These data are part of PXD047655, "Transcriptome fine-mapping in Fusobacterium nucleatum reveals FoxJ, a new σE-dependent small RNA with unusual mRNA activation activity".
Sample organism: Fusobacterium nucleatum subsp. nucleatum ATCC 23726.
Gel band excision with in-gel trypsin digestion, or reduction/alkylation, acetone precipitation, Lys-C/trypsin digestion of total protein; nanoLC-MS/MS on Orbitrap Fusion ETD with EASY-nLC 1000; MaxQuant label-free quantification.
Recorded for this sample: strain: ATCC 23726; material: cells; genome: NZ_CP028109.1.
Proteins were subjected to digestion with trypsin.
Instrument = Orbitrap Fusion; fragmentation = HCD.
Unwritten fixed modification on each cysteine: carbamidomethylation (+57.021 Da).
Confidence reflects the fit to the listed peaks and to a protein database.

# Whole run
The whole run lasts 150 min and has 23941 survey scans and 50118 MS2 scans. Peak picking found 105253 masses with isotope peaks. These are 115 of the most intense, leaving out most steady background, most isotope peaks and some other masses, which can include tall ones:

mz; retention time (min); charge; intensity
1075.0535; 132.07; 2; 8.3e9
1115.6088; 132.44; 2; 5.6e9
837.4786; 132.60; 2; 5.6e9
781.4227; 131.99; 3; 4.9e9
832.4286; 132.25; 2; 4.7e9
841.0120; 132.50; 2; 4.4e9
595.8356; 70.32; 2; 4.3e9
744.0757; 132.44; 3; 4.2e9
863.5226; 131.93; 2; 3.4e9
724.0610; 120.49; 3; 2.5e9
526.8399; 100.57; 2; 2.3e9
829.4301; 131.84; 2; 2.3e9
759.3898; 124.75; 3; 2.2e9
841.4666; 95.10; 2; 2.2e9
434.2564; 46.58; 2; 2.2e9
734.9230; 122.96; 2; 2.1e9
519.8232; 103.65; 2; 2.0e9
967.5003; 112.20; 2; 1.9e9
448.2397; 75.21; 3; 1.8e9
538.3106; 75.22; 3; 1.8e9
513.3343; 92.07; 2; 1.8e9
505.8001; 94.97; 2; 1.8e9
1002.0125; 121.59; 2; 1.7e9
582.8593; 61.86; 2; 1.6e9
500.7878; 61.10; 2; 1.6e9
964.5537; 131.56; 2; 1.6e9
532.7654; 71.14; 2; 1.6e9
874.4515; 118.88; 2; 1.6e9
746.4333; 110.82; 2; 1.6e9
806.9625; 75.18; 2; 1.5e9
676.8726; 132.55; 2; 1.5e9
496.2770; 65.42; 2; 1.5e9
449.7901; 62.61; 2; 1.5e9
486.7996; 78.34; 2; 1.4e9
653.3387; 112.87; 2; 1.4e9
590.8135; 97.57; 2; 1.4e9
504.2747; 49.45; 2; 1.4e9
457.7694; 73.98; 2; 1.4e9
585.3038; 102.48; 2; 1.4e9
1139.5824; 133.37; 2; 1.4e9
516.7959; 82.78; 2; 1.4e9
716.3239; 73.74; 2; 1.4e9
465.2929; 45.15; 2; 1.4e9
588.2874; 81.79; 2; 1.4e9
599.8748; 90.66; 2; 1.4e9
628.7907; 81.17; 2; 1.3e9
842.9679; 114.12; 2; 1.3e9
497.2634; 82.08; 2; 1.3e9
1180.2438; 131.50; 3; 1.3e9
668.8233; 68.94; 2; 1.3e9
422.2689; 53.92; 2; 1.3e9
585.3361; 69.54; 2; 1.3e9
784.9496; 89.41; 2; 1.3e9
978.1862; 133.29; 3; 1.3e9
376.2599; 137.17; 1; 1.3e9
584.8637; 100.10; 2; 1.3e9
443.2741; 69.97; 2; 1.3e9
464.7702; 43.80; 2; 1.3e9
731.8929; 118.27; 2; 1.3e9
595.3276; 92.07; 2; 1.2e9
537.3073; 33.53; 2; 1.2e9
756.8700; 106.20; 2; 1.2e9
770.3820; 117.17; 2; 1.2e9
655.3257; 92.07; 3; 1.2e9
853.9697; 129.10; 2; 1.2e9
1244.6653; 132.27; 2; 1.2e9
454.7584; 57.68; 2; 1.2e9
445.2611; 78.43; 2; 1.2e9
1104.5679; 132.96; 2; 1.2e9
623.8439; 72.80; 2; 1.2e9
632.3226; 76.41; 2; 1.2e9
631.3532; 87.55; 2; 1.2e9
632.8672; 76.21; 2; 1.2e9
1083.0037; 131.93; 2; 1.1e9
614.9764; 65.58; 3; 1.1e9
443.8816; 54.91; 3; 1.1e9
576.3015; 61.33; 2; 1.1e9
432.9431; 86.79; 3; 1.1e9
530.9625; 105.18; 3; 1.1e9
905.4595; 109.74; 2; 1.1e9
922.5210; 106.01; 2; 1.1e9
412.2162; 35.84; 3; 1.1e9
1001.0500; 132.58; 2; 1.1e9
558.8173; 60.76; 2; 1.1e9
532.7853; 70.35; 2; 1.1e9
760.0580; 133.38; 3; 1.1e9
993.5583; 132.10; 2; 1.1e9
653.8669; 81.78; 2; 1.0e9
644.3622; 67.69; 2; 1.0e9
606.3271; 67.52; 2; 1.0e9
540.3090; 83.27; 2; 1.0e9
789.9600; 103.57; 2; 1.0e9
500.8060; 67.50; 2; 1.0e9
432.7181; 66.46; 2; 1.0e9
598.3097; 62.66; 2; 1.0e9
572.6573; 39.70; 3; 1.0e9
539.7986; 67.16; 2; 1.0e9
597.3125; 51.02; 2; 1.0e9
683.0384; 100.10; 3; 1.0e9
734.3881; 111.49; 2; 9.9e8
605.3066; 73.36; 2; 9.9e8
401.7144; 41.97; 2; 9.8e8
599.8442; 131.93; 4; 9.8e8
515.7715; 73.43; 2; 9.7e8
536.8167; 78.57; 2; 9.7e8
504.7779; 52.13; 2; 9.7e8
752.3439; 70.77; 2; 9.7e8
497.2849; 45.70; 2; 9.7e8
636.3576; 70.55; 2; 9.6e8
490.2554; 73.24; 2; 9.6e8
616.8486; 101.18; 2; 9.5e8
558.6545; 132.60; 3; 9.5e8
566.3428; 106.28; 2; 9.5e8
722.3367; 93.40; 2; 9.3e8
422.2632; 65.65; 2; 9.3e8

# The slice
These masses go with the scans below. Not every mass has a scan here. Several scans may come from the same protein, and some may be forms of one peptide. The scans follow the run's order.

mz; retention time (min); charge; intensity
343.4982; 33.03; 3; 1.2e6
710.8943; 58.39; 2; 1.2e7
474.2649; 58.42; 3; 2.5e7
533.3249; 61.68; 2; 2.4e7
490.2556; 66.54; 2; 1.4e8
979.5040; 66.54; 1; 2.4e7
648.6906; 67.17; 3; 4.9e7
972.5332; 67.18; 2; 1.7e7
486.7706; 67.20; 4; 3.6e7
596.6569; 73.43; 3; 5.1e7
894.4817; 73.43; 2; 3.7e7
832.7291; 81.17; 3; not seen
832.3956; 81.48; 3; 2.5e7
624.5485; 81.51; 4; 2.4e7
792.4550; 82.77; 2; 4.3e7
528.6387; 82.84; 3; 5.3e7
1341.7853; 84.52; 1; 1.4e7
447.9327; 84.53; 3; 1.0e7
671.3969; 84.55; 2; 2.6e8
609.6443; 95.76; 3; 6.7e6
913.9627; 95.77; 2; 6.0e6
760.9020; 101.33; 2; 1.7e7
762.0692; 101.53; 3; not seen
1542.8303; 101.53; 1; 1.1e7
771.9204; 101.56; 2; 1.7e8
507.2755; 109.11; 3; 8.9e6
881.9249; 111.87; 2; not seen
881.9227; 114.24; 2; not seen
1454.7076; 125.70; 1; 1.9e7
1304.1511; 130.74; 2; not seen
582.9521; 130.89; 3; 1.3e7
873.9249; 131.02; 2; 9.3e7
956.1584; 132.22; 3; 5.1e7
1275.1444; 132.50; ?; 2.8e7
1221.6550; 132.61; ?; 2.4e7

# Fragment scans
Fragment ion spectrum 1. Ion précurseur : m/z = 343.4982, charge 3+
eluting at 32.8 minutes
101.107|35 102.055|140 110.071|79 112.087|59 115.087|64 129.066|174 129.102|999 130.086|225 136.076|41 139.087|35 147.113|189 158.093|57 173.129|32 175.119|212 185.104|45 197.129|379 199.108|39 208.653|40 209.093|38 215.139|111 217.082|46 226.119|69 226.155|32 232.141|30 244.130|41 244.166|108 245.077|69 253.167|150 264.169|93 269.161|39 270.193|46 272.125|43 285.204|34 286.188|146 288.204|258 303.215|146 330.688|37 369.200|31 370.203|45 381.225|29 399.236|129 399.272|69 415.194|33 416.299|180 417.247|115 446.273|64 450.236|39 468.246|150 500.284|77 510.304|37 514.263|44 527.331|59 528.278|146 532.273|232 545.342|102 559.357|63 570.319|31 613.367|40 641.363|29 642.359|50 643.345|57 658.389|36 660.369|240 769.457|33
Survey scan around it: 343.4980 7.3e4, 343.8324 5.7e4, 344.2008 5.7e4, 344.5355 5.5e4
Call: no confident match

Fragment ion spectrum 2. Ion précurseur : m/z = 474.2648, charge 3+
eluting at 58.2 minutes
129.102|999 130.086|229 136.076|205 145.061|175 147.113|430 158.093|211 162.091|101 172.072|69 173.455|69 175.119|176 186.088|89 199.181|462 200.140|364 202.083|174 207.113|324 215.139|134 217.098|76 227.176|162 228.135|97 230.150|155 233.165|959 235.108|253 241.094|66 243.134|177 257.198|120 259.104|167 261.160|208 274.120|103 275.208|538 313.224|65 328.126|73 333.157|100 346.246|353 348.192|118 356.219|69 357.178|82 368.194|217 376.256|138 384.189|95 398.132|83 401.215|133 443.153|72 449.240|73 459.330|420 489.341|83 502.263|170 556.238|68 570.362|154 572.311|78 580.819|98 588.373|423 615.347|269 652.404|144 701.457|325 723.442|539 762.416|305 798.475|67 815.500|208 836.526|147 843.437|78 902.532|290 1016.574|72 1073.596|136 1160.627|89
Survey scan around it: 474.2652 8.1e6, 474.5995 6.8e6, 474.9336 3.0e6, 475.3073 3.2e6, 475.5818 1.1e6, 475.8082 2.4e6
Call: IFSGNSNLELAKK (0.99)
Peak annotations:
129.102  y(1)-H2O
130.086  y(1)-NH3
147.113  y(1)
233.165  a(2)
241.094  int. SGN-H2O
257.198  y(2)-H2O
259.104  int. SGN
261.160  b(2)
275.208  y(2)
313.224  int. LAK
346.246  y(3)
348.192  b(3)
356.219  int. LEL
357.178  int. NLE
459.330  y(4)
570.362  y(5)-H2O
572.311  y(11)-NH3++
580.819  y(11)++
588.373  y(5)
701.457  y(6)
798.475  y(7)-NH3
815.500  y(7)
902.532  y(8)
1016.574  y(9)
1073.596  y(10)
1160.627  y(11)
Likely co-fragmented peptide: NAFLTPER, charge 2, m/z 474.25; its peaks: y(1) 175.119, b(2) 186.088, b(3) 333.157, y(3) 401.215, y(4) 502.263, y(5) 615.347, y(6) 762.416

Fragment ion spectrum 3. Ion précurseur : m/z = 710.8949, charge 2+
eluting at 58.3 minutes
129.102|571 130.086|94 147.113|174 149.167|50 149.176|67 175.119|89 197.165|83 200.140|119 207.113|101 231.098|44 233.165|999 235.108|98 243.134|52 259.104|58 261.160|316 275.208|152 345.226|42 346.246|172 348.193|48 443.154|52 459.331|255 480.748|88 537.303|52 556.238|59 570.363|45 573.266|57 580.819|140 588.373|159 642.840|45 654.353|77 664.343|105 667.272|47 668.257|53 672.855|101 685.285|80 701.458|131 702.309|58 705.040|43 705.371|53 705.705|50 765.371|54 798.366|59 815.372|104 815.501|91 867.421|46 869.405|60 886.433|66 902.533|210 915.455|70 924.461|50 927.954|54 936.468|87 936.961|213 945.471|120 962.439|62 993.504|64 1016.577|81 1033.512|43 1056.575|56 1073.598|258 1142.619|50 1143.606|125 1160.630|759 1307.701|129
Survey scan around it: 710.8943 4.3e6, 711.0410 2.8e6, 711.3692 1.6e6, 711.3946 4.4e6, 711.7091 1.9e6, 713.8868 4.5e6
The same neutral mass as scan 2, at another charge and at about the same time. Shared peaks include scan 2's y(5), y(6), y(7), y(8), y(9), y(10), y(11) and y(11)++.
Call: IFSGNSNLELAKK (0.99)
Peak annotations:
129.102  y(1)-H2O
130.086  y(1)-NH3
147.113  y(1)
200.140  int. AK
207.113  int. FS-CO
233.165  a(2)
235.108  int. FS
243.134  int. LE
259.104  int. SGN
261.160  b(2)
275.208  y(2)
346.246  y(3)
348.193  b(3)
459.331  y(4)
537.303  y(10)++
570.363  y(5)-H2O
580.819  y(11)++
588.373  y(5)
654.353  y(12)++
701.458  y(6)
815.501  y(7)
902.533  y(8)
1016.577  y(9)
1056.575  y(10)-NH3
1073.598  y(10)
1142.619  y(11)-H2O
1143.606  y(11)-NH3
1160.630  y(11)
1307.701  y(12)

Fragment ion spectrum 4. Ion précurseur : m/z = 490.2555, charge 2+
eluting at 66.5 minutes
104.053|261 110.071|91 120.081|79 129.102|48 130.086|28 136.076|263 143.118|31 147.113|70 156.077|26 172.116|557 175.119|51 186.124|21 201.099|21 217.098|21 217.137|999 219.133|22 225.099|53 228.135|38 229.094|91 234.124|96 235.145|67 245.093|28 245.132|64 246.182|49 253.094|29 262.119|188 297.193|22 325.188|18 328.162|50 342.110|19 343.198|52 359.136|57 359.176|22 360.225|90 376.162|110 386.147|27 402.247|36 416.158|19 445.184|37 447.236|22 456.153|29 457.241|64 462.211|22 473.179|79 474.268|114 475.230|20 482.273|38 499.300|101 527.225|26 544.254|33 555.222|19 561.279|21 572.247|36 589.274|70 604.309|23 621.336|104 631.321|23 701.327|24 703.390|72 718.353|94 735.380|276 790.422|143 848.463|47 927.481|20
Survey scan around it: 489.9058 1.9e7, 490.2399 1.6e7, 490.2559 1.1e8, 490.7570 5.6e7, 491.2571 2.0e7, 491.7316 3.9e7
Call: MINFNNVK (0.99)
Peak annotations:
104.053  Imm-M
120.081  Imm-F
129.102  y(1)-H2O
130.086  y(1)-NH3
147.113  y(1)
201.099  int. NN-CO
217.137  a(2)
228.135  int. IN
229.094  int. NN
234.124  int. NF-CO
245.132  b(2)
246.182  y(2)
262.119  int. NF
328.162  int. NNV
343.198  y(3)-NH3
359.176  b(3)
360.225  y(3)
376.162  int. NFN
457.241  y(4)-NH3
474.268  y(4)
475.230  int. FNNV
604.309  y(5)-NH3
621.336  y(5)
718.353  y(6)-NH3
735.380  y(6)
848.463  y(7)

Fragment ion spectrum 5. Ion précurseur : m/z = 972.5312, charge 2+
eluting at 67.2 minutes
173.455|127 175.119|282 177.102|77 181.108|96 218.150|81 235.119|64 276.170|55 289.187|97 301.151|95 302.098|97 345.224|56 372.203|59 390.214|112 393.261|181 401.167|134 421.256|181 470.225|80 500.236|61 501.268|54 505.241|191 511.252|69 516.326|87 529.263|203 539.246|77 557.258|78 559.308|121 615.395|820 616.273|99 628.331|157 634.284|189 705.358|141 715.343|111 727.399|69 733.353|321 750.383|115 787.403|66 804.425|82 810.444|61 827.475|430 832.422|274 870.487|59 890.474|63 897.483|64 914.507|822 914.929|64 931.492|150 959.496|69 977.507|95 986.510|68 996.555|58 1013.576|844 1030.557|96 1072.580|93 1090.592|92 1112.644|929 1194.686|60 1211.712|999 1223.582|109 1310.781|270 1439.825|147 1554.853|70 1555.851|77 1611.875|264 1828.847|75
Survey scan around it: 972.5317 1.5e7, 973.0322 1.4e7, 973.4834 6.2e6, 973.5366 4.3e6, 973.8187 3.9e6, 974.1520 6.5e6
Call: GFKGDEVVVVSPDVGGVKR (0.99)
Peak annotations:
175.119  y(1)
177.102  a(2)
276.170  int. FK
301.151  int. KGD
302.098  int. GDE
372.203  b(4)-H2O
390.214  b(4)
401.167  int. GDEV
505.241  b(5)
516.326  y(5)
615.395  y(6)
616.273  b(6)-H2O
634.284  b(6)
705.358  a(7)
715.343  b(7)-H2O
733.353  b(7)
804.425  a(8)
810.444  y(8)-NH3
827.475  y(8)
832.422  b(8)
870.487  y(17)++
897.483  y(9)-NH3
914.507  y(9)
931.492  b(9)
996.555  y(10)-NH3
1013.576  y(10)
1030.557  b(10)
1112.644  y(11)
1194.686  y(12)-NH3
1211.712  y(12)
1310.781  y(13)
1439.825  y(14)
1554.853  y(15)
1555.851  y(15) M+1
1611.875  y(16)
Likely co-fragmented peptide: VLAHPASVDSIPTSANQEDHVSMGSVAAK, charge 3, m/z 973.48; its peaks: y(2) 218.150, y(3) 289.187, b(4) 421.256, y(8) 750.383, b(9) 890.474, b(10) 977.507, y(10) 986.510, b(11) 1090.592, y(18) 1828.847

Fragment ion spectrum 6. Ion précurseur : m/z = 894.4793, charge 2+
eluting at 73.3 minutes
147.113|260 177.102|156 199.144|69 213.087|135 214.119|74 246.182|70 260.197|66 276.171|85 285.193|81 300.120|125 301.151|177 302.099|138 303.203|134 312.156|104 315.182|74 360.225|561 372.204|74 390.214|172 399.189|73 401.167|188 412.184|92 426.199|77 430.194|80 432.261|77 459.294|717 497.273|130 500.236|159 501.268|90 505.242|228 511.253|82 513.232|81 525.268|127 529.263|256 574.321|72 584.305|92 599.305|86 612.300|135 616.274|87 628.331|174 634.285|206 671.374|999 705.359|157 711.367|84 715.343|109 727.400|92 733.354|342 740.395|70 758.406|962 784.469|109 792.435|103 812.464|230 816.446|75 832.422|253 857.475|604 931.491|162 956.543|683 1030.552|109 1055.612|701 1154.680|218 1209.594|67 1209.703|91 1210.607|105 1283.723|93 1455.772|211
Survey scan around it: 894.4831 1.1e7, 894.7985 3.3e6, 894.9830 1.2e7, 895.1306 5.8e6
Against scan 5, the neutral mass is about 156.10 Da lighter. Recurring here: scan 5's b(4), b(5), b(6), b(7), b(8), b(9) and b(10). Shifted by that mass: scan 5's y(5) to 360.225 (y(4) here), y(6) to 459.294 (y(5) here), y(8) to 671.374 (y(7) here), y(9) to 758.406 (y(8) here), y(10) to 857.475 (y(9) here).
Call: GFKGDEVVVVSPDVGGVK (0.99)
Peak annotations:
147.113  y(1)
177.102  a(2)
199.144  int. VV
213.087  int. PD
214.119  int. VGG
246.182  y(2)
276.171  int. FK
285.193  y(3)-H2O
300.120  int. SPD
301.151  int. KGD
302.099  int. GDE
303.203  y(3)
312.156  int. PDV
315.182  b(3)-H2O
360.225  y(4)
372.204  b(4)-H2O
390.214  b(4)
399.189  int. VSPD
401.167  int. GDEV
426.199  int. PDVGG
430.194  int. KGDE
459.294  y(5)
505.242  b(5)
525.268  int. PDVGGV
574.321  y(6)
616.274  b(6)-H2O
634.285  b(6)
671.374  y(7)
705.359  a(7)
715.343  b(7)-H2O
733.354  b(7)
740.395  y(8)-H2O
758.406  y(8)
792.435  y(16)++
832.422  b(8)
857.475  y(9)
931.491  b(9)
956.543  y(10)
1030.552  b(10)
1055.612  y(11)
1154.680  y(12)
1283.723  y(13)
1455.772  y(15)

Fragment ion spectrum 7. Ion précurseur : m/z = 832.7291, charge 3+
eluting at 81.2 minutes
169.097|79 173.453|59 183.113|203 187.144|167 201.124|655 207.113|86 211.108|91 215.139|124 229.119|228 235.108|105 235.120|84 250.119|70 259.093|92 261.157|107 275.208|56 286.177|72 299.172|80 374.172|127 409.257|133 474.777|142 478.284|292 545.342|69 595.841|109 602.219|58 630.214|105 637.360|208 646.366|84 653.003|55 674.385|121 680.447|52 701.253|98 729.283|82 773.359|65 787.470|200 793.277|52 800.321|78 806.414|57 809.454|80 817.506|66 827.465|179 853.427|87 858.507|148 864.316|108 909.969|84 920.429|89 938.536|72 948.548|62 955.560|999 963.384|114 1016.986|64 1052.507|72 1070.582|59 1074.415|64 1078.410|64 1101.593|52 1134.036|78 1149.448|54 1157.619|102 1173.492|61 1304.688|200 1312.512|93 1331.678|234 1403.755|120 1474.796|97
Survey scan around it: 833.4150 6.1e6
Call: EVYACCTHAVFSDPAIERLEK selected as M+1 (0.99)
Peak annotations:
169.097  int. PA
201.124  a(2)
207.113  int. YA-CO
211.108  b(2)-H2O
229.119  b(2)
235.108  int. YA
374.172  b(3)-H2O
478.284  y(8)++
545.342  y(4)
674.385  y(5)
787.470  y(6)
858.507  y(7)
938.536  y(8)-NH3
955.560  y(8)
1016.986  y(17)++
1052.507  y(18)++
1070.582  y(9)
1074.415  b(9)-H2O
1134.036  y(19)++
1157.619  y(10)
1173.492  b(10)-H2O
1304.688  y(11)
1403.755  y(12)
1474.796  y(13)

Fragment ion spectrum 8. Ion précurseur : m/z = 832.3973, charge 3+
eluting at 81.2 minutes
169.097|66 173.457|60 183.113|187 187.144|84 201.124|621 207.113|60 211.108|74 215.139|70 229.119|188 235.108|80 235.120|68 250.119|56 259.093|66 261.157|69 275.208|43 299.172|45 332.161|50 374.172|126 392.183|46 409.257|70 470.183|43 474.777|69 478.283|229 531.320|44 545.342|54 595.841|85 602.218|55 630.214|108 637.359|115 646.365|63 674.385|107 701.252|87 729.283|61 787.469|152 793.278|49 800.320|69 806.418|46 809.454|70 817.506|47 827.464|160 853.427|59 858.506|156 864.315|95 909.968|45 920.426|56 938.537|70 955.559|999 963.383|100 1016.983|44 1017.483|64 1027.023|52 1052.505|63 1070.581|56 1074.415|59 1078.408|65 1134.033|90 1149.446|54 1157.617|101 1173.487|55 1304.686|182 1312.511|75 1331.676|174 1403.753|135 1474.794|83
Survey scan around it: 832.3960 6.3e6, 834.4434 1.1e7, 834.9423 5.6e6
Call: EVYACCTHAVFSDPAIERLEK (0.99)
Peak annotations:
169.097  int. PA
201.124  a(2)
207.113  int. YA-CO
211.108  b(2)-H2O
229.119  b(2)
235.108  int. YA
374.172  b(3)-H2O
392.183  b(3)
470.183  int. CTHA
478.283  y(8)++
545.342  y(4)
674.385  y(5)
787.469  y(6)
858.506  y(7)
938.537  y(8)-NH3
955.559  y(8)
1016.983  y(17)++
1017.483  y(17)++ M+1
1052.505  y(18)++
1070.581  y(9)
1074.415  b(9)-H2O
1134.033  y(19)++
1157.617  y(10)
1173.487  b(10)-H2O
1304.686  y(11)
1403.753  y(12)
1474.794  y(13)

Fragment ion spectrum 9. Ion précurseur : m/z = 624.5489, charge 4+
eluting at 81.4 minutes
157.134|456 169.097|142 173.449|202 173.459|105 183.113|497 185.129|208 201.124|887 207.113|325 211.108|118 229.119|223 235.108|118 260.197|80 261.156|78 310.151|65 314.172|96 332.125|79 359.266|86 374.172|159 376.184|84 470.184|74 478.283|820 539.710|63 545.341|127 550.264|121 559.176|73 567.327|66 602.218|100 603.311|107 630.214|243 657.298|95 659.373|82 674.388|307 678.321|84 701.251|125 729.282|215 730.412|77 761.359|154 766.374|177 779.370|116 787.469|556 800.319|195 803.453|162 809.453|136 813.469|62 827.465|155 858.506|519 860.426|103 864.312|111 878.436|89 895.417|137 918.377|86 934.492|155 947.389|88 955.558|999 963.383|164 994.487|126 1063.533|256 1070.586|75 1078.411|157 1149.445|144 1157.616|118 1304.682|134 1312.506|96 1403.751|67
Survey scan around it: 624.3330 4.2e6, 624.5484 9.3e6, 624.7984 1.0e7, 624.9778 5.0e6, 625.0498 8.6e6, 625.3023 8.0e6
Same neutral mass as scan 8, in a different charge state and at about the same time. Shared peaks include scan 8's y(6), y(7), y(8), y(8)++, y(9), y(10), y(11) and y(12).
Call: EVYACCTHAVFSDPAIERLEK (0.50); else EVYACCSHAIFSDPAIERLEK (0.50)
Peak annotations for the leading candidate:
157.134  int. AI-CO
169.097  int. PA
185.129  int. AI
201.124  a(2)
207.113  int. YA-CO
211.108  b(2)-H2O
229.119  b(2)
235.108  int. YA
310.151  int. THA
314.172  int. AIE
374.172  b(3)-H2O
470.184  int. CTHA
478.283  y(8)++
545.341  y(4)
559.176  int. CCTH
567.327  int. PAIER
674.388  y(5)
678.321  y(17)+++
787.469  y(6)
858.506  y(7)
955.558  y(8)
1070.586  y(9)
1157.616  y(10)
1304.682  y(11)
1403.751  y(12)

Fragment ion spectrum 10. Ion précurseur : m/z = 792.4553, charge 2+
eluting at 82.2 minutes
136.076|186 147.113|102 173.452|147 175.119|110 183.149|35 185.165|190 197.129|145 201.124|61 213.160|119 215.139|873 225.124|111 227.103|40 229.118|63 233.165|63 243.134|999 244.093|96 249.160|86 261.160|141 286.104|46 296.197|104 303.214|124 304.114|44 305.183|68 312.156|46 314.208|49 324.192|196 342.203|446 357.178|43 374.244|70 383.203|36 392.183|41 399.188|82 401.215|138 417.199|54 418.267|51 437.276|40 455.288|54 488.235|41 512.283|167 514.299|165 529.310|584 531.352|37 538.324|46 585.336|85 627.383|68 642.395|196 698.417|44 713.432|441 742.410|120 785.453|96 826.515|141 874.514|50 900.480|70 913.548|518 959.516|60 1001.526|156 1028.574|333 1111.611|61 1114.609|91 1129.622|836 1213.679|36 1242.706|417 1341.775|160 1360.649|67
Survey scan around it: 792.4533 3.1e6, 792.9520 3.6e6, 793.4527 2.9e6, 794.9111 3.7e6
Call: EIVITDSIALPERK (0.99)
Peak annotations:
147.113  y(1)
185.165  int. IV-CO
201.124  int. SI
213.160  int. IV
215.139  a(2)
225.124  b(2)-H2O
227.103  int. PE
243.134  b(2)
286.104  int. TDS-H2O
303.214  y(2)
304.114  int. TDS
314.208  a(3)
324.192  b(3)-H2O
342.203  b(3)
383.203  int. PER
417.199  int. ITDS
437.276  b(4)-H2O
455.288  b(4)
512.283  y(4)-NH3
529.310  y(4)
538.324  b(5)-H2O
642.395  y(5)
713.432  y(6)
826.515  y(7)
913.548  y(8)
1028.574  y(9)
1111.611  y(10)-H2O
1129.622  y(10)
1242.706  y(11)
1341.775  y(12)

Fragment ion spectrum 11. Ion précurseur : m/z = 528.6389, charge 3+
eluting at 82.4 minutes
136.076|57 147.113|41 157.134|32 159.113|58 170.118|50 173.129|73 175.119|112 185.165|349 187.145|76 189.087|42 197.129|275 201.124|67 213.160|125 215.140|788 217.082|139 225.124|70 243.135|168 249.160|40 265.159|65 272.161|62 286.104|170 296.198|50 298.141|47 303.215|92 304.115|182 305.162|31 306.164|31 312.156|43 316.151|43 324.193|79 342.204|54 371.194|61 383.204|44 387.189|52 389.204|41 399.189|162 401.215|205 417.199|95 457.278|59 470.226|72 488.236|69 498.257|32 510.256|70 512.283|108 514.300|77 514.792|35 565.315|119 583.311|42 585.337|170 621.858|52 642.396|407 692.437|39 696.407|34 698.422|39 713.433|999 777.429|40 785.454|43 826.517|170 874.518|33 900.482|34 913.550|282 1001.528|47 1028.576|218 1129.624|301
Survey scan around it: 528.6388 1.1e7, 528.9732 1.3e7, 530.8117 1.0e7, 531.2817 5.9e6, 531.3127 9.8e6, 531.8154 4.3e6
The same neutral mass as scan 10, in a different charge state and at about the same time. Recurring here: scan 10's y(1), y(2), y(5), y(6), y(7), y(8), y(9) and y(10).
Call: EIVITDSIALPERK (0.99)
Peak annotations:
147.113  y(1)
173.129  int. SI-CO
185.165  int. IV-CO
189.087  int. TD-CO
201.124  int. SI
213.160  int. IV
215.140  a(2)
217.082  int. TD
225.124  b(2)-H2O
243.135  b(2)
265.159  y(4)++
272.161  int. SIA
286.104  int. TDS-H2O
298.141  int. DSI-H2O
303.215  y(2)
304.115  int. TDS
316.151  int. DSI
324.193  b(3)-H2O
342.204  b(3)
383.204  int. PER
387.189  int. DSIA
417.199  int. ITDS
457.278  y(8)++
512.283  y(4)-NH3
514.792  y(9)++
565.315  y(10)++
621.858  y(11)++
642.396  y(5)
696.407  y(6)-NH3
713.433  y(6)
826.517  y(7)
913.550  y(8)
1028.576  y(9)
1129.624  y(10)

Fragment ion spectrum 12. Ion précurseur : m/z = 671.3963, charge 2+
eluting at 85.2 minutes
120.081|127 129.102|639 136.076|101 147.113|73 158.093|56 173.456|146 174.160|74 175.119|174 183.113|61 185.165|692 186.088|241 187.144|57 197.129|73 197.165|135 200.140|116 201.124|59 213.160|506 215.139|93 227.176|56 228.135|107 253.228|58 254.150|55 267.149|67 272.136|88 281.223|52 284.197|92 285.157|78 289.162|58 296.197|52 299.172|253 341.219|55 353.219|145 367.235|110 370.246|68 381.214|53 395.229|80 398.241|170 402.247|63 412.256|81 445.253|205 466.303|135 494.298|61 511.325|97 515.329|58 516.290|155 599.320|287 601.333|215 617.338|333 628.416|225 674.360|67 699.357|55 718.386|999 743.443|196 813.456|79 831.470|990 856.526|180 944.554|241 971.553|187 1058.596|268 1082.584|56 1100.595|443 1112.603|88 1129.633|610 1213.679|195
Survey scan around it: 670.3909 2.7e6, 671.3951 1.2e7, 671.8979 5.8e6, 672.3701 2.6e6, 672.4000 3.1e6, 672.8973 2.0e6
Call: LVANLLTTAGVNR (0.99)
Peak annotations:
158.093  y(1)-NH3
175.119  y(1)
185.165  a(2)
186.088  int. AN
187.144  int. LT-CO
197.129  int. LT-H2O
200.140  int. NL-CO
213.160  b(2)
215.139  int. LT
227.176  int. LL
228.135  int. NL
272.136  y(2)-NH3
284.197  b(3)
285.157  int. VAN
289.162  y(2)
299.172  int. ANL
341.219  int. NLL
370.246  a(4)
381.214  b(4)-NH3
398.241  b(4)
412.256  int. ANLL
445.253  y(4)
494.298  b(5)-NH3
511.325  b(5)
516.290  y(5)
617.338  y(6)
718.386  y(7)
813.456  y(8)-H2O
831.470  y(8)
944.554  y(9)
1058.596  y(10)
1112.603  y(11)-NH3
1129.633  y(11)

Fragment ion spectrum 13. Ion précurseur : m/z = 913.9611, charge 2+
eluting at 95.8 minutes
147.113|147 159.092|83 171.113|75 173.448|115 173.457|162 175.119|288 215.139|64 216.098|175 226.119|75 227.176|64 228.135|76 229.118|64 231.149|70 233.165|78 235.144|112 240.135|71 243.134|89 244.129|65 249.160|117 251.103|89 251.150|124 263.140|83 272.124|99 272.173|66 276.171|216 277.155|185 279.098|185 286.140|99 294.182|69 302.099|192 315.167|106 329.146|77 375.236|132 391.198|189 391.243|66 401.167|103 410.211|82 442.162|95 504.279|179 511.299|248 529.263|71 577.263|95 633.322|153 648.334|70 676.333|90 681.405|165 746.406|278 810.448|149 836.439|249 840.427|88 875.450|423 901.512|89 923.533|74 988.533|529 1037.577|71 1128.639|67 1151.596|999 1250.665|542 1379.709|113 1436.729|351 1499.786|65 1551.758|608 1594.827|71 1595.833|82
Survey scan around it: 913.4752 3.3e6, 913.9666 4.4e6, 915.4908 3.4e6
Call: FKDGEVYIEIEETVR (0.99)
Peak annotations:
175.119  y(1)
215.139  int. IE-CO
229.118  int. EV
235.144  int. VY-CO
243.134  int. IE
244.129  int. KD
249.160  int. YI-CO
263.140  int. VY
276.171  b(2)
277.155  int. YI
286.140  int. GEV
302.099  int. DGE
375.236  y(3)
391.198  b(3)
401.167  int. DGEV
504.279  y(4)
577.263  b(5)
633.322  y(5)
648.334  a(6)
676.333  b(6)
746.406  y(6)
840.427  y(14)++
875.450  y(7)
988.533  y(8)
1151.596  y(9)
1250.665  y(10)
1379.709  y(11)
1436.729  y(12)
1551.758  y(13)

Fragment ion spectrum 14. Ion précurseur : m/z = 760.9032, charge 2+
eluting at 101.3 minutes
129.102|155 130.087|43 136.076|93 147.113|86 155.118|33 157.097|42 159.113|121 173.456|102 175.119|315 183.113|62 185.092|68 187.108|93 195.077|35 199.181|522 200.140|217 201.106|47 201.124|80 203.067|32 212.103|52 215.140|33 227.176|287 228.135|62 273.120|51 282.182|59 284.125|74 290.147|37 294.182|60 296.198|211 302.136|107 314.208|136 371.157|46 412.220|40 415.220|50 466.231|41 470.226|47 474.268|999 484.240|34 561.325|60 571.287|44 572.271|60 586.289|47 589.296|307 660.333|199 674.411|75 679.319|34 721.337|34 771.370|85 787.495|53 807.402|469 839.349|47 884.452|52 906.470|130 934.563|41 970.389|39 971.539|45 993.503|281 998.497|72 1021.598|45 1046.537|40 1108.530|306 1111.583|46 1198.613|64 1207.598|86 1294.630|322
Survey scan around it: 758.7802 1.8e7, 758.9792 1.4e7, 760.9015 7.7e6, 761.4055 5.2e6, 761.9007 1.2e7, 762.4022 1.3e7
Call: ILSVDSVFADAIDR (0.99)
Peak annotations:
159.113  int. SV-CO
175.119  y(1)
183.113  int. LS-H2O
187.108  int. SV
199.181  a(2)
201.124  int. LS
203.067  int. DS
227.176  b(2)
273.120  y(2)-NH3
284.125  int. SVD-H2O
290.147  y(2)
296.198  b(3)-H2O
302.136  int. SVD
314.208  b(3)
415.220  int. LSVD
474.268  y(4)
571.287  y(5)-H2O
572.271  y(5)-NH3
589.296  y(5)
660.333  y(6)
807.402  y(7)
906.470  y(8)
993.503  y(9)
1108.530  y(10)
1207.598  y(11)
1294.630  y(12)
Likely co-fragmented peptide: NLPSLNINAYEFK, charge 2, m/z 761.90; its peaks: y(1) 147.113, b(2) 228.135, y(2) 294.182, b(4) 412.220, y(4) 586.289, y(6) 771.370, y(7) 884.452, y(8) 998.497, y(9) 1111.583, y(10) 1198.613

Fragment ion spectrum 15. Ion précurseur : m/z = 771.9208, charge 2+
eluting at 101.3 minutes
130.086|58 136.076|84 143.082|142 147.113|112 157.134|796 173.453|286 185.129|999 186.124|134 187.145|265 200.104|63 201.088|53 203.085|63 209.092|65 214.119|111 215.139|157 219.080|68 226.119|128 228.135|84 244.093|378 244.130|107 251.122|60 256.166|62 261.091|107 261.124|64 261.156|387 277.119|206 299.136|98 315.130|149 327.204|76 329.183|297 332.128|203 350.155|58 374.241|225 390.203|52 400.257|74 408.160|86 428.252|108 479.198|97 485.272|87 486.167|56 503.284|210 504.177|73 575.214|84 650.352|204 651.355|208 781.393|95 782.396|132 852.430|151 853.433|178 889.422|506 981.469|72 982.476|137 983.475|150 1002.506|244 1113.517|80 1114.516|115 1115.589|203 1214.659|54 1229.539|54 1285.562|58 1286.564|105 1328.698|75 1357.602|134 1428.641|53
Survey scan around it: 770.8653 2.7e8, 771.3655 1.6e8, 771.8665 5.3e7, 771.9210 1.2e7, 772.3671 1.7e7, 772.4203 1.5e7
Call: TINVIIPYYGYAR (0.90)
Peak annotations:
136.076  Imm-Y
187.145  a(2)
215.139  b(2)
329.183  b(3)
400.257  a(4)
428.252  b(4)
889.422  y(7)
1002.506  y(8)
1115.589  y(9)
1214.659  y(10)
1328.698  y(11)
Likely co-fragmented peptide: IAAGDMEAMFELNK, charge 2, m/z 770.36; its peaks: y(1) 147.113, b(2) 185.129, b(3) 256.166, y(2) 261.156, y(3) 374.241, y(4) 503.284, y(5) 650.352, y(6) 781.393, y(7) 852.430, y(8) 981.469

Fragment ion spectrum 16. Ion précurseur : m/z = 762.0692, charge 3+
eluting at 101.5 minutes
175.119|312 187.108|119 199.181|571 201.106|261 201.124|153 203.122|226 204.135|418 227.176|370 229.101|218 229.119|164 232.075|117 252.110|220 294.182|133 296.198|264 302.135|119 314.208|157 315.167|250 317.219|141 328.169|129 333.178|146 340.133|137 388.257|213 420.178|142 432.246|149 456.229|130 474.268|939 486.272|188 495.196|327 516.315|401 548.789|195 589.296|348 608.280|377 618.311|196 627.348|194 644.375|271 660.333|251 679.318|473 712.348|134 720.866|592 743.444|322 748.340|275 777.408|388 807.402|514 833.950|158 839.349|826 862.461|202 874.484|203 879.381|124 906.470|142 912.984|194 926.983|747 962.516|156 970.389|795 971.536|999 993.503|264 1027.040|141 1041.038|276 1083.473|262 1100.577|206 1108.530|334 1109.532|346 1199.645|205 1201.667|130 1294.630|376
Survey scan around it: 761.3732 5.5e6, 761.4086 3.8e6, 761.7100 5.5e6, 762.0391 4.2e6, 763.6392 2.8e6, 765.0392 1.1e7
Call: RRPKPNMSEVMNLIGEVEGK (0.90)
Peak annotations:
187.108  y(2)-NH3
204.135  y(2)
315.167  y(3)-H2O
333.178  y(3)
432.246  y(4)
548.789  b(9)++
618.311  y(6)
712.348  b(12)-NH3++
720.866  b(12)++
777.408  b(13)++
833.950  b(14)++
862.461  b(15)++
926.983  b(16)++
1041.038  b(18)++
Likely co-fragmented peptide: NHNEIACMIVEPMVQGAAGIK, charge 3, m/z 761.37; its peaks: b(2) 252.110, y(3) 317.219, y(4) 388.257, b(4) 495.196, y(6) 516.315, b(5) 608.280, y(7) 644.375, b(6) 679.318, y(8) 743.444, b(7) 839.349, y(9) 874.484, b(8) 970.389, y(10) 971.536, b(9) 1083.473, y(11) 1100.577, y(12) 1199.645

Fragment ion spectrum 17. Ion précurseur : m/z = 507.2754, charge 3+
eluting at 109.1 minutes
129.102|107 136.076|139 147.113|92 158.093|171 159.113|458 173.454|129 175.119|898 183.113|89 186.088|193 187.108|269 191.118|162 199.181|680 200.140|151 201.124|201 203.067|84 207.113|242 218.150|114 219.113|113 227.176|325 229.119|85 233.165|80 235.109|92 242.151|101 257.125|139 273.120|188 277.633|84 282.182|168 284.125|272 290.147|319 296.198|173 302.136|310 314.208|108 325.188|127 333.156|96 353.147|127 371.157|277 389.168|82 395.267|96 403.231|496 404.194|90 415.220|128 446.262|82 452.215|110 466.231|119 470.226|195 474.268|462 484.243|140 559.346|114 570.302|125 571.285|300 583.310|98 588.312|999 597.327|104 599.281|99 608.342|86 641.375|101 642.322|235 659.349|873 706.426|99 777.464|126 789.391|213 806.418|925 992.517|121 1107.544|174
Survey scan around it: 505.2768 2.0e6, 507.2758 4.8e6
Call: ILSVDSVFANAIDR (0.99)
Peak annotations:
158.093  y(1)-NH3
159.113  int. SV-CO
175.119  y(1)
183.113  int. LS-H2O
186.088  int. AN
187.108  int. SV
191.118  int. FA-CO
199.181  a(2)
201.124  int. LS
203.067  int. DS
219.113  int. FA
227.176  b(2)
229.119  int. ID
257.125  int. ANA
273.120  y(2)-NH3
284.125  int. SVD-H2O
290.147  y(2)
296.198  b(3)-H2O
302.136  int. SVD
314.208  b(3)
333.156  int. FAN
389.168  int. SVDS
395.267  b(4)-H2O
403.231  y(3)
404.194  int. FANA
415.220  int. LSVD
474.268  y(4)
570.302  y(5)-H2O
571.285  y(5)-NH3
588.312  y(5)
597.327  b(6)-H2O
642.322  y(6)-NH3
659.349  y(6)
789.391  y(7)-NH3
806.418  y(7)
992.517  y(9)
1107.544  y(10)

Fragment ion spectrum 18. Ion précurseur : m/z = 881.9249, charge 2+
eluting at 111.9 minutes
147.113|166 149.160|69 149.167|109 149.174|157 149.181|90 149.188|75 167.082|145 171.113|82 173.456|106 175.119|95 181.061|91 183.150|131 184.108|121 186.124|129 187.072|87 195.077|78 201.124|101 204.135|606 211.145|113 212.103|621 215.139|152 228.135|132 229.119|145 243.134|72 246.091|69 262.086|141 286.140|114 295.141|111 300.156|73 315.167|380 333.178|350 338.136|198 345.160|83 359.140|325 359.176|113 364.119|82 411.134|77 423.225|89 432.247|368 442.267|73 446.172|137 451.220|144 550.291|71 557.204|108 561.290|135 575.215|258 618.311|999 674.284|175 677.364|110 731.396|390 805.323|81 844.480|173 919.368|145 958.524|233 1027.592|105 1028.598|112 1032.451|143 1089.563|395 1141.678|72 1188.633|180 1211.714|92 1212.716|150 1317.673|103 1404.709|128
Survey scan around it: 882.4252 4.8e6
Against scan 16, the neutral mass is about 521.35 Da lighter. The peaks in common include scan 16's y(2), y(3), y(4) and y(6).
Call: PNM[+15.9949]SEVMNLIGEVEGK (0.99)
Peak annotations:
147.113  y(1)
171.113  int. IG
184.108  a(2)
186.124  y(2)-H2O
187.072  int. GE
195.077  b(2)-NH3
201.124  int. EV-CO
204.135  y(2)
212.103  b(2)
228.135  int. NL
229.119  int. EV
246.091  int. MN
262.086  int. NM[+15.9949]
286.140  int. GEV
295.141  b(3)-CH4SO
300.156  int. IGE
315.167  y(3)-H2O
333.178  y(3)
345.160  int. VMN
359.140  b(3)
359.176  int. MNL
364.119  int. M[+15.9949]SE
432.247  y(4)
446.172  b(4)
557.204  b(5)-H2O
561.290  y(5)
575.215  b(5)
618.311  y(6)
674.284  b(6)
731.396  y(7)
805.323  b(7)
844.480  y(8)
919.368  b(8)
958.524  y(9)
1032.451  b(9)
1089.563  y(10)
1188.633  y(11)
1317.673  y(12)
1404.709  y(13)

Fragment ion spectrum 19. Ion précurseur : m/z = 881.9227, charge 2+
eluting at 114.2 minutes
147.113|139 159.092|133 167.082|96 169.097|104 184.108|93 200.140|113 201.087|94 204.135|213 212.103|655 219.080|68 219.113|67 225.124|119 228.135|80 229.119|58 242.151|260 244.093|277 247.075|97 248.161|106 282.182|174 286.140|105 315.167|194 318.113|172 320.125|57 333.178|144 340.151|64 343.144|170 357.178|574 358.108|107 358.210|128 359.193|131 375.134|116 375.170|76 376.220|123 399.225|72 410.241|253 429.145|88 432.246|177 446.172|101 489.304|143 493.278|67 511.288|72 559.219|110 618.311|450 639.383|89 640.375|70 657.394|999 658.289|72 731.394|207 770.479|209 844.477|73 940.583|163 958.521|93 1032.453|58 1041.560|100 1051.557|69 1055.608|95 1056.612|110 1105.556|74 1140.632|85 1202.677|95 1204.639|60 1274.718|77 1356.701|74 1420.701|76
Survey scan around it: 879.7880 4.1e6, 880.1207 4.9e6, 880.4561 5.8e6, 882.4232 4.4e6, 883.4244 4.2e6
The same precursor as scan 18, but 2 min later. A modification may sit on another residue here, which would move the fragments between the two sites. The peaks in common include that scan's y(1), y(2), y(3), y(4), y(6), y(7), y(8) and y(9).
Call: PNMSEVM[+15.9949]NLIGEVEGK (0.99)
Peak annotations:
147.113  y(1)
184.108  a(2)
204.135  y(2)
212.103  b(2)
286.140  int. GEV
315.167  y(3)-H2O
333.178  y(3)
343.144  b(3)
375.170  int. M[+15.9949]NL
399.225  int. IGEV
432.246  y(4)
559.219  b(5)
618.311  y(6)
658.289  b(6)
731.394  y(7)
844.477  y(8)
958.521  y(9)
1032.453  b(9)
1041.560  y(10)-CH4SO
1105.556  y(10)
1140.632  y(11)-CH4SO
1356.701  y(13)-CH4SO
1420.701  y(13)

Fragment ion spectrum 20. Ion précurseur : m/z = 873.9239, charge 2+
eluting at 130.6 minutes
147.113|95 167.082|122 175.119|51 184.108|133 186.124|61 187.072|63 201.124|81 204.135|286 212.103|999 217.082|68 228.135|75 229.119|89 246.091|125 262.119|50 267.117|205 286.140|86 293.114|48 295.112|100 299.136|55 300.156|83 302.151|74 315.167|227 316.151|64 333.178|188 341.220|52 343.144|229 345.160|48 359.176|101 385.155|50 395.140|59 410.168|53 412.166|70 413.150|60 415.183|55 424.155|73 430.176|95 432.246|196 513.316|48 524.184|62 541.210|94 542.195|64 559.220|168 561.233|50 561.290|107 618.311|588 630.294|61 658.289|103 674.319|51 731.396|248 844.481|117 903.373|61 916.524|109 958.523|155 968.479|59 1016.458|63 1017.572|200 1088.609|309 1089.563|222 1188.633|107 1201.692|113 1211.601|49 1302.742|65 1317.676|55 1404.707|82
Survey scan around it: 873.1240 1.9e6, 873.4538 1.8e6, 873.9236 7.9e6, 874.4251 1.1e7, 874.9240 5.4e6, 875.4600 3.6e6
Relative to scan 19, this peptide measures about 16.00 Da lighter. Shared peaks include scan 19's y(1), y(2), y(3), y(4), y(6), y(7), y(8) and y(9). Moved by the same mass: scan 19's b(9) to 1016.458, y(10) to 1089.563, y(13) to 1404.707.
Call: PNMSEVMNLIGEVEGK (0.99)
Peak annotations:
147.113  y(1)
184.108  a(2)
186.124  y(2)-H2O
187.072  int. GE
201.124  int. EV-CO
204.135  y(2)
212.103  b(2)
217.082  int. SE
228.135  int. NL
229.119  int. EV
246.091  int. NM
286.140  int. GEV
300.156  int. IGE
315.167  y(3)-H2O
316.151  y(3)-NH3
333.178  y(3)
341.220  int. NLI
343.144  b(3)
345.160  int. VMN
359.176  int. MNL
412.166  b(4)-H2O
413.150  b(4)-NH3
415.183  int. GEVE
430.176  b(4)
432.246  y(4)
541.210  b(5)-H2O
542.195  b(5)-NH3
559.220  b(5)
561.290  y(5)
618.311  y(6)
630.294  a(6)
658.289  b(6)
731.396  y(7)
844.481  y(8)
903.373  b(8)
958.523  y(9)
1016.458  b(9)
1089.563  y(10)
1188.633  y(11)
1317.676  y(12)
1404.707  y(13)

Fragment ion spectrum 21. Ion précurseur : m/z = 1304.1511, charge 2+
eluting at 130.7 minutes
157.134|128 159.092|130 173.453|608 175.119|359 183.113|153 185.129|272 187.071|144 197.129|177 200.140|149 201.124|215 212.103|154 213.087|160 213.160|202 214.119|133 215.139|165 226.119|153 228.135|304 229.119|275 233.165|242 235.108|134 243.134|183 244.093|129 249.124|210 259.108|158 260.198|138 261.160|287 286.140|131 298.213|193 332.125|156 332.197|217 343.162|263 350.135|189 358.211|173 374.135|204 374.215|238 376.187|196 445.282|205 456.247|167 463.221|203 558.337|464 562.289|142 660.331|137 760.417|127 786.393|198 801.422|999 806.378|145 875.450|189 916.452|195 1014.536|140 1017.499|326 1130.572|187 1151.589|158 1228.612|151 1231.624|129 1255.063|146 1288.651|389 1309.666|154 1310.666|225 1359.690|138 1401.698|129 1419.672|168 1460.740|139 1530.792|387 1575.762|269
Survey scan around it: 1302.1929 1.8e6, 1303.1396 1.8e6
Call: IAIFIDDMIDTAGTITN[+0.9840]GADAIAQR (0.99)
Peak annotations:
157.134  a(2)
175.119  y(1)
185.129  b(2)
244.093  int. N[+0.9840]GA
298.213  b(3)
332.197  int. AIF
374.215  y(3)
376.187  int. FID
445.282  b(4)
558.337  y(5)
801.422  y(8)
916.452  y(9)
1014.536  b(9)-H2O
1017.499  y(10)
1130.572  y(11)
1231.624  y(12)
1288.651  y(13)
1359.690  y(14)
1460.740  y(15)
1575.762  y(16)

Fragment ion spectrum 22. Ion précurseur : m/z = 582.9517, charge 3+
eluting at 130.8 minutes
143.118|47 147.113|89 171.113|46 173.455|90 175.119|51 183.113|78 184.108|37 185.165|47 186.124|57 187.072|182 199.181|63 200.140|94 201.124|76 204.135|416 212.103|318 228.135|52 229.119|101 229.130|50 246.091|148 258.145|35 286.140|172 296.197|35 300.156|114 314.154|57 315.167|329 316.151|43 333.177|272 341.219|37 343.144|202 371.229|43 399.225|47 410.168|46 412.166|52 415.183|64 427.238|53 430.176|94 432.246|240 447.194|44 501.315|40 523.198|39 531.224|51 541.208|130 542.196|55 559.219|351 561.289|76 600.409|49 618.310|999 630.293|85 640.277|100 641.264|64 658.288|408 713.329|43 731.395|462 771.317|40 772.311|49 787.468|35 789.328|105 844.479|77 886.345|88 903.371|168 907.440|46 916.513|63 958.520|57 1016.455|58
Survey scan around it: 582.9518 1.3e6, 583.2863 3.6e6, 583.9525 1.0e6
The same neutral mass as scan 20, in a different charge state and at about the same time. Shared peaks include scan 20's y(2), y(3), y(4), y(5), y(6), y(7), y(8) and y(9).
Call: PNMSEVMNLIGEVEGK (0.99)
Peak annotations:
143.118  int. IG-CO
147.113  y(1)
171.113  int. IG
184.108  a(2)
186.124  y(2)-H2O
187.072  int. GE
200.140  int. NL-CO
201.124  int. EV-CO
204.135  y(2)
212.103  b(2)
228.135  int. NL
229.119  int. EV
246.091  int. NM
286.140  int. GEV
300.156  int. IGE
315.167  y(3)-H2O
316.151  y(3)-NH3
333.177  y(3)
341.219  int. NLI
343.144  b(3)
399.225  int. IGEV
412.166  b(4)-H2O
415.183  int. GEVE
430.176  b(4)
432.246  y(4)
447.194  int. MSEV
531.224  a(5)
541.208  b(5)-H2O
542.196  b(5)-NH3
559.219  b(5)
561.289  y(5)
618.310  y(6)
630.293  a(6)
640.277  b(6)-H2O
641.264  b(6)-NH3
658.288  b(6)
731.395  y(7)
771.317  b(7)-H2O
789.328  b(7)
844.479  y(8)
886.345  b(8)-NH3
903.371  b(8)
958.520  y(9)
1016.455  b(9)

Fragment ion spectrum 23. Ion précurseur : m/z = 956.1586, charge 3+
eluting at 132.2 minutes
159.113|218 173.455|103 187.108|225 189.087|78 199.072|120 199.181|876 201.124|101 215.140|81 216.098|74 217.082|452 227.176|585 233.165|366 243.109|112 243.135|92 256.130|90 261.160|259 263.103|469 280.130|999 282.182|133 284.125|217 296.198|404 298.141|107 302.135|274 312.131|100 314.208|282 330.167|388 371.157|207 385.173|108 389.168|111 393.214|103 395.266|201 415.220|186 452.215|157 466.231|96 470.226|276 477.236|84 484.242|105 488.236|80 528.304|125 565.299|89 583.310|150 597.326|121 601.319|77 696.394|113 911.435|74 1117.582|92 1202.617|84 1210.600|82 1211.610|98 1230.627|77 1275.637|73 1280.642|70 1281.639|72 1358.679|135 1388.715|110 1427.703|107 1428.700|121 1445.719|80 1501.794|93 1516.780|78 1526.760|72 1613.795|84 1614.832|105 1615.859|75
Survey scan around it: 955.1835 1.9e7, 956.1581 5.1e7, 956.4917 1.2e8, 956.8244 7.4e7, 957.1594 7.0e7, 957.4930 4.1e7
Call: ILSVDSVFANAIDRITNNQSVSELFN (0.90)
Peak annotations:
159.113  int. SV-CO
187.108  int. SV
189.087  int. SE-CO
199.072  int. SE-H2O
199.181  a(2)
201.124  int. LS
215.140  int. IT
216.098  int. TN
217.082  int. SE
227.176  b(2)
233.165  int. LF-CO
243.109  int. NQ
243.135  int. EL
261.160  int. LF
263.103  y(2)-NH3
280.130  y(2)
284.125  int. SVD-H2O
296.198  b(3)-H2O
302.135  int. SVD
314.208  b(3)
330.167  int. SEL
389.168  int. SVDS
393.214  y(3)
395.266  b(4)-H2O
415.220  int. LSVD
477.236  int. SELF
528.304  b(5)
597.326  b(6)-H2O
696.394  b(7)-H2O
1117.582  b(11)
1501.794  b(14)

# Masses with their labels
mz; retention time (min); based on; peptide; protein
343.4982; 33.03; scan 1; unlabelled; -
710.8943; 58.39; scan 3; IFSGNSNLELAKK; prs
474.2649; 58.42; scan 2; IFSGNSNLELAKK; prs
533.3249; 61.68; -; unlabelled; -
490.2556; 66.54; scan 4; MINFNNVK; prs
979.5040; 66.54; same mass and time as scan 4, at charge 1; MINFNNVK; prs
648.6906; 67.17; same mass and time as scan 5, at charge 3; GFKGDEVVVVSPDVGGVKR; prs
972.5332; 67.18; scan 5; GFKGDEVVVVSPDVGGVKR; prs
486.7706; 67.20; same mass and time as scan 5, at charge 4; GFKGDEVVVVSPDVGGVKR; prs
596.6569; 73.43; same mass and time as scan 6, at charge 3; GFKGDEVVVVSPDVGGVK; prs
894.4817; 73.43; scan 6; GFKGDEVVVVSPDVGGVK; prs
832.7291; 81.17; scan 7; EVYACCTHAVFSDPAIERLEK selected as M+1; prs
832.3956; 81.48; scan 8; EVYACCTHAVFSDPAIERLEK; prs
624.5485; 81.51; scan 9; EVYACCTHAVFSDPAIERLEK (uncertain); prs, if the peptide is right
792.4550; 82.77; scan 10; EIVITDSIALPERK; prs
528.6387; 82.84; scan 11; EIVITDSIALPERK; prs
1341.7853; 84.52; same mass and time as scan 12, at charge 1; LVANLLTTAGVNR; prs
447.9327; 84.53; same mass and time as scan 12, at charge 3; LVANLLTTAGVNR; prs
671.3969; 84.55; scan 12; LVANLLTTAGVNR; prs
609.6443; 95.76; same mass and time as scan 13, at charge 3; FKDGEVYIEIEETVR; prs
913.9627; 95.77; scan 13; FKDGEVYIEIEETVR; prs
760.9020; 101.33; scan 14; ILSVDSVFADAIDR; prs (or a close relative)
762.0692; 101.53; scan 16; RRPKPNMSEVMNLIGEVEGK; prs
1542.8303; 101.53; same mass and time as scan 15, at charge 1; TINVIIPYYGYAR; prs
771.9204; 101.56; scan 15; TINVIIPYYGYAR; prs
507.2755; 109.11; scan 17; ILSVDSVFANAIDR; prs
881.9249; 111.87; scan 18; PNM[+15.9949]SEVMNLIGEVEGK; prs
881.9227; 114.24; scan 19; PNMSEVM[+15.9949]NLIGEVEGK; prs
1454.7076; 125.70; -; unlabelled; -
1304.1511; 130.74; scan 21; IAIFIDDMIDTAGTITN[+0.9840]GADAIAQR; prs
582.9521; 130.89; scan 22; PNMSEVMNLIGEVEGK; prs
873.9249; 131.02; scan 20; PNMSEVMNLIGEVEGK; prs
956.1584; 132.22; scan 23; ILSVDSVFANAIDRITNNQSVSELFN; prs
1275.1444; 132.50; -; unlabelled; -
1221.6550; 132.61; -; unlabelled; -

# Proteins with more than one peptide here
- Scans 2, 3, 4, 5, 6, 7, 8, 10, 11, 12, 13, 14, 15, 16, 17, 18, 19, 20, 21, 22 and 23: 15 peptides of Ribose-phosphate pyrophosphokinase (prs, Q8RHM2). These scans cover residues 1-21, 38-52, 87-99, 114-126, 162-180, 198-242, 246-266, 271-284 and 291-316 of its 316 residues. 1 of the peptides could also come from a close relative. Scan 9 may belong here too.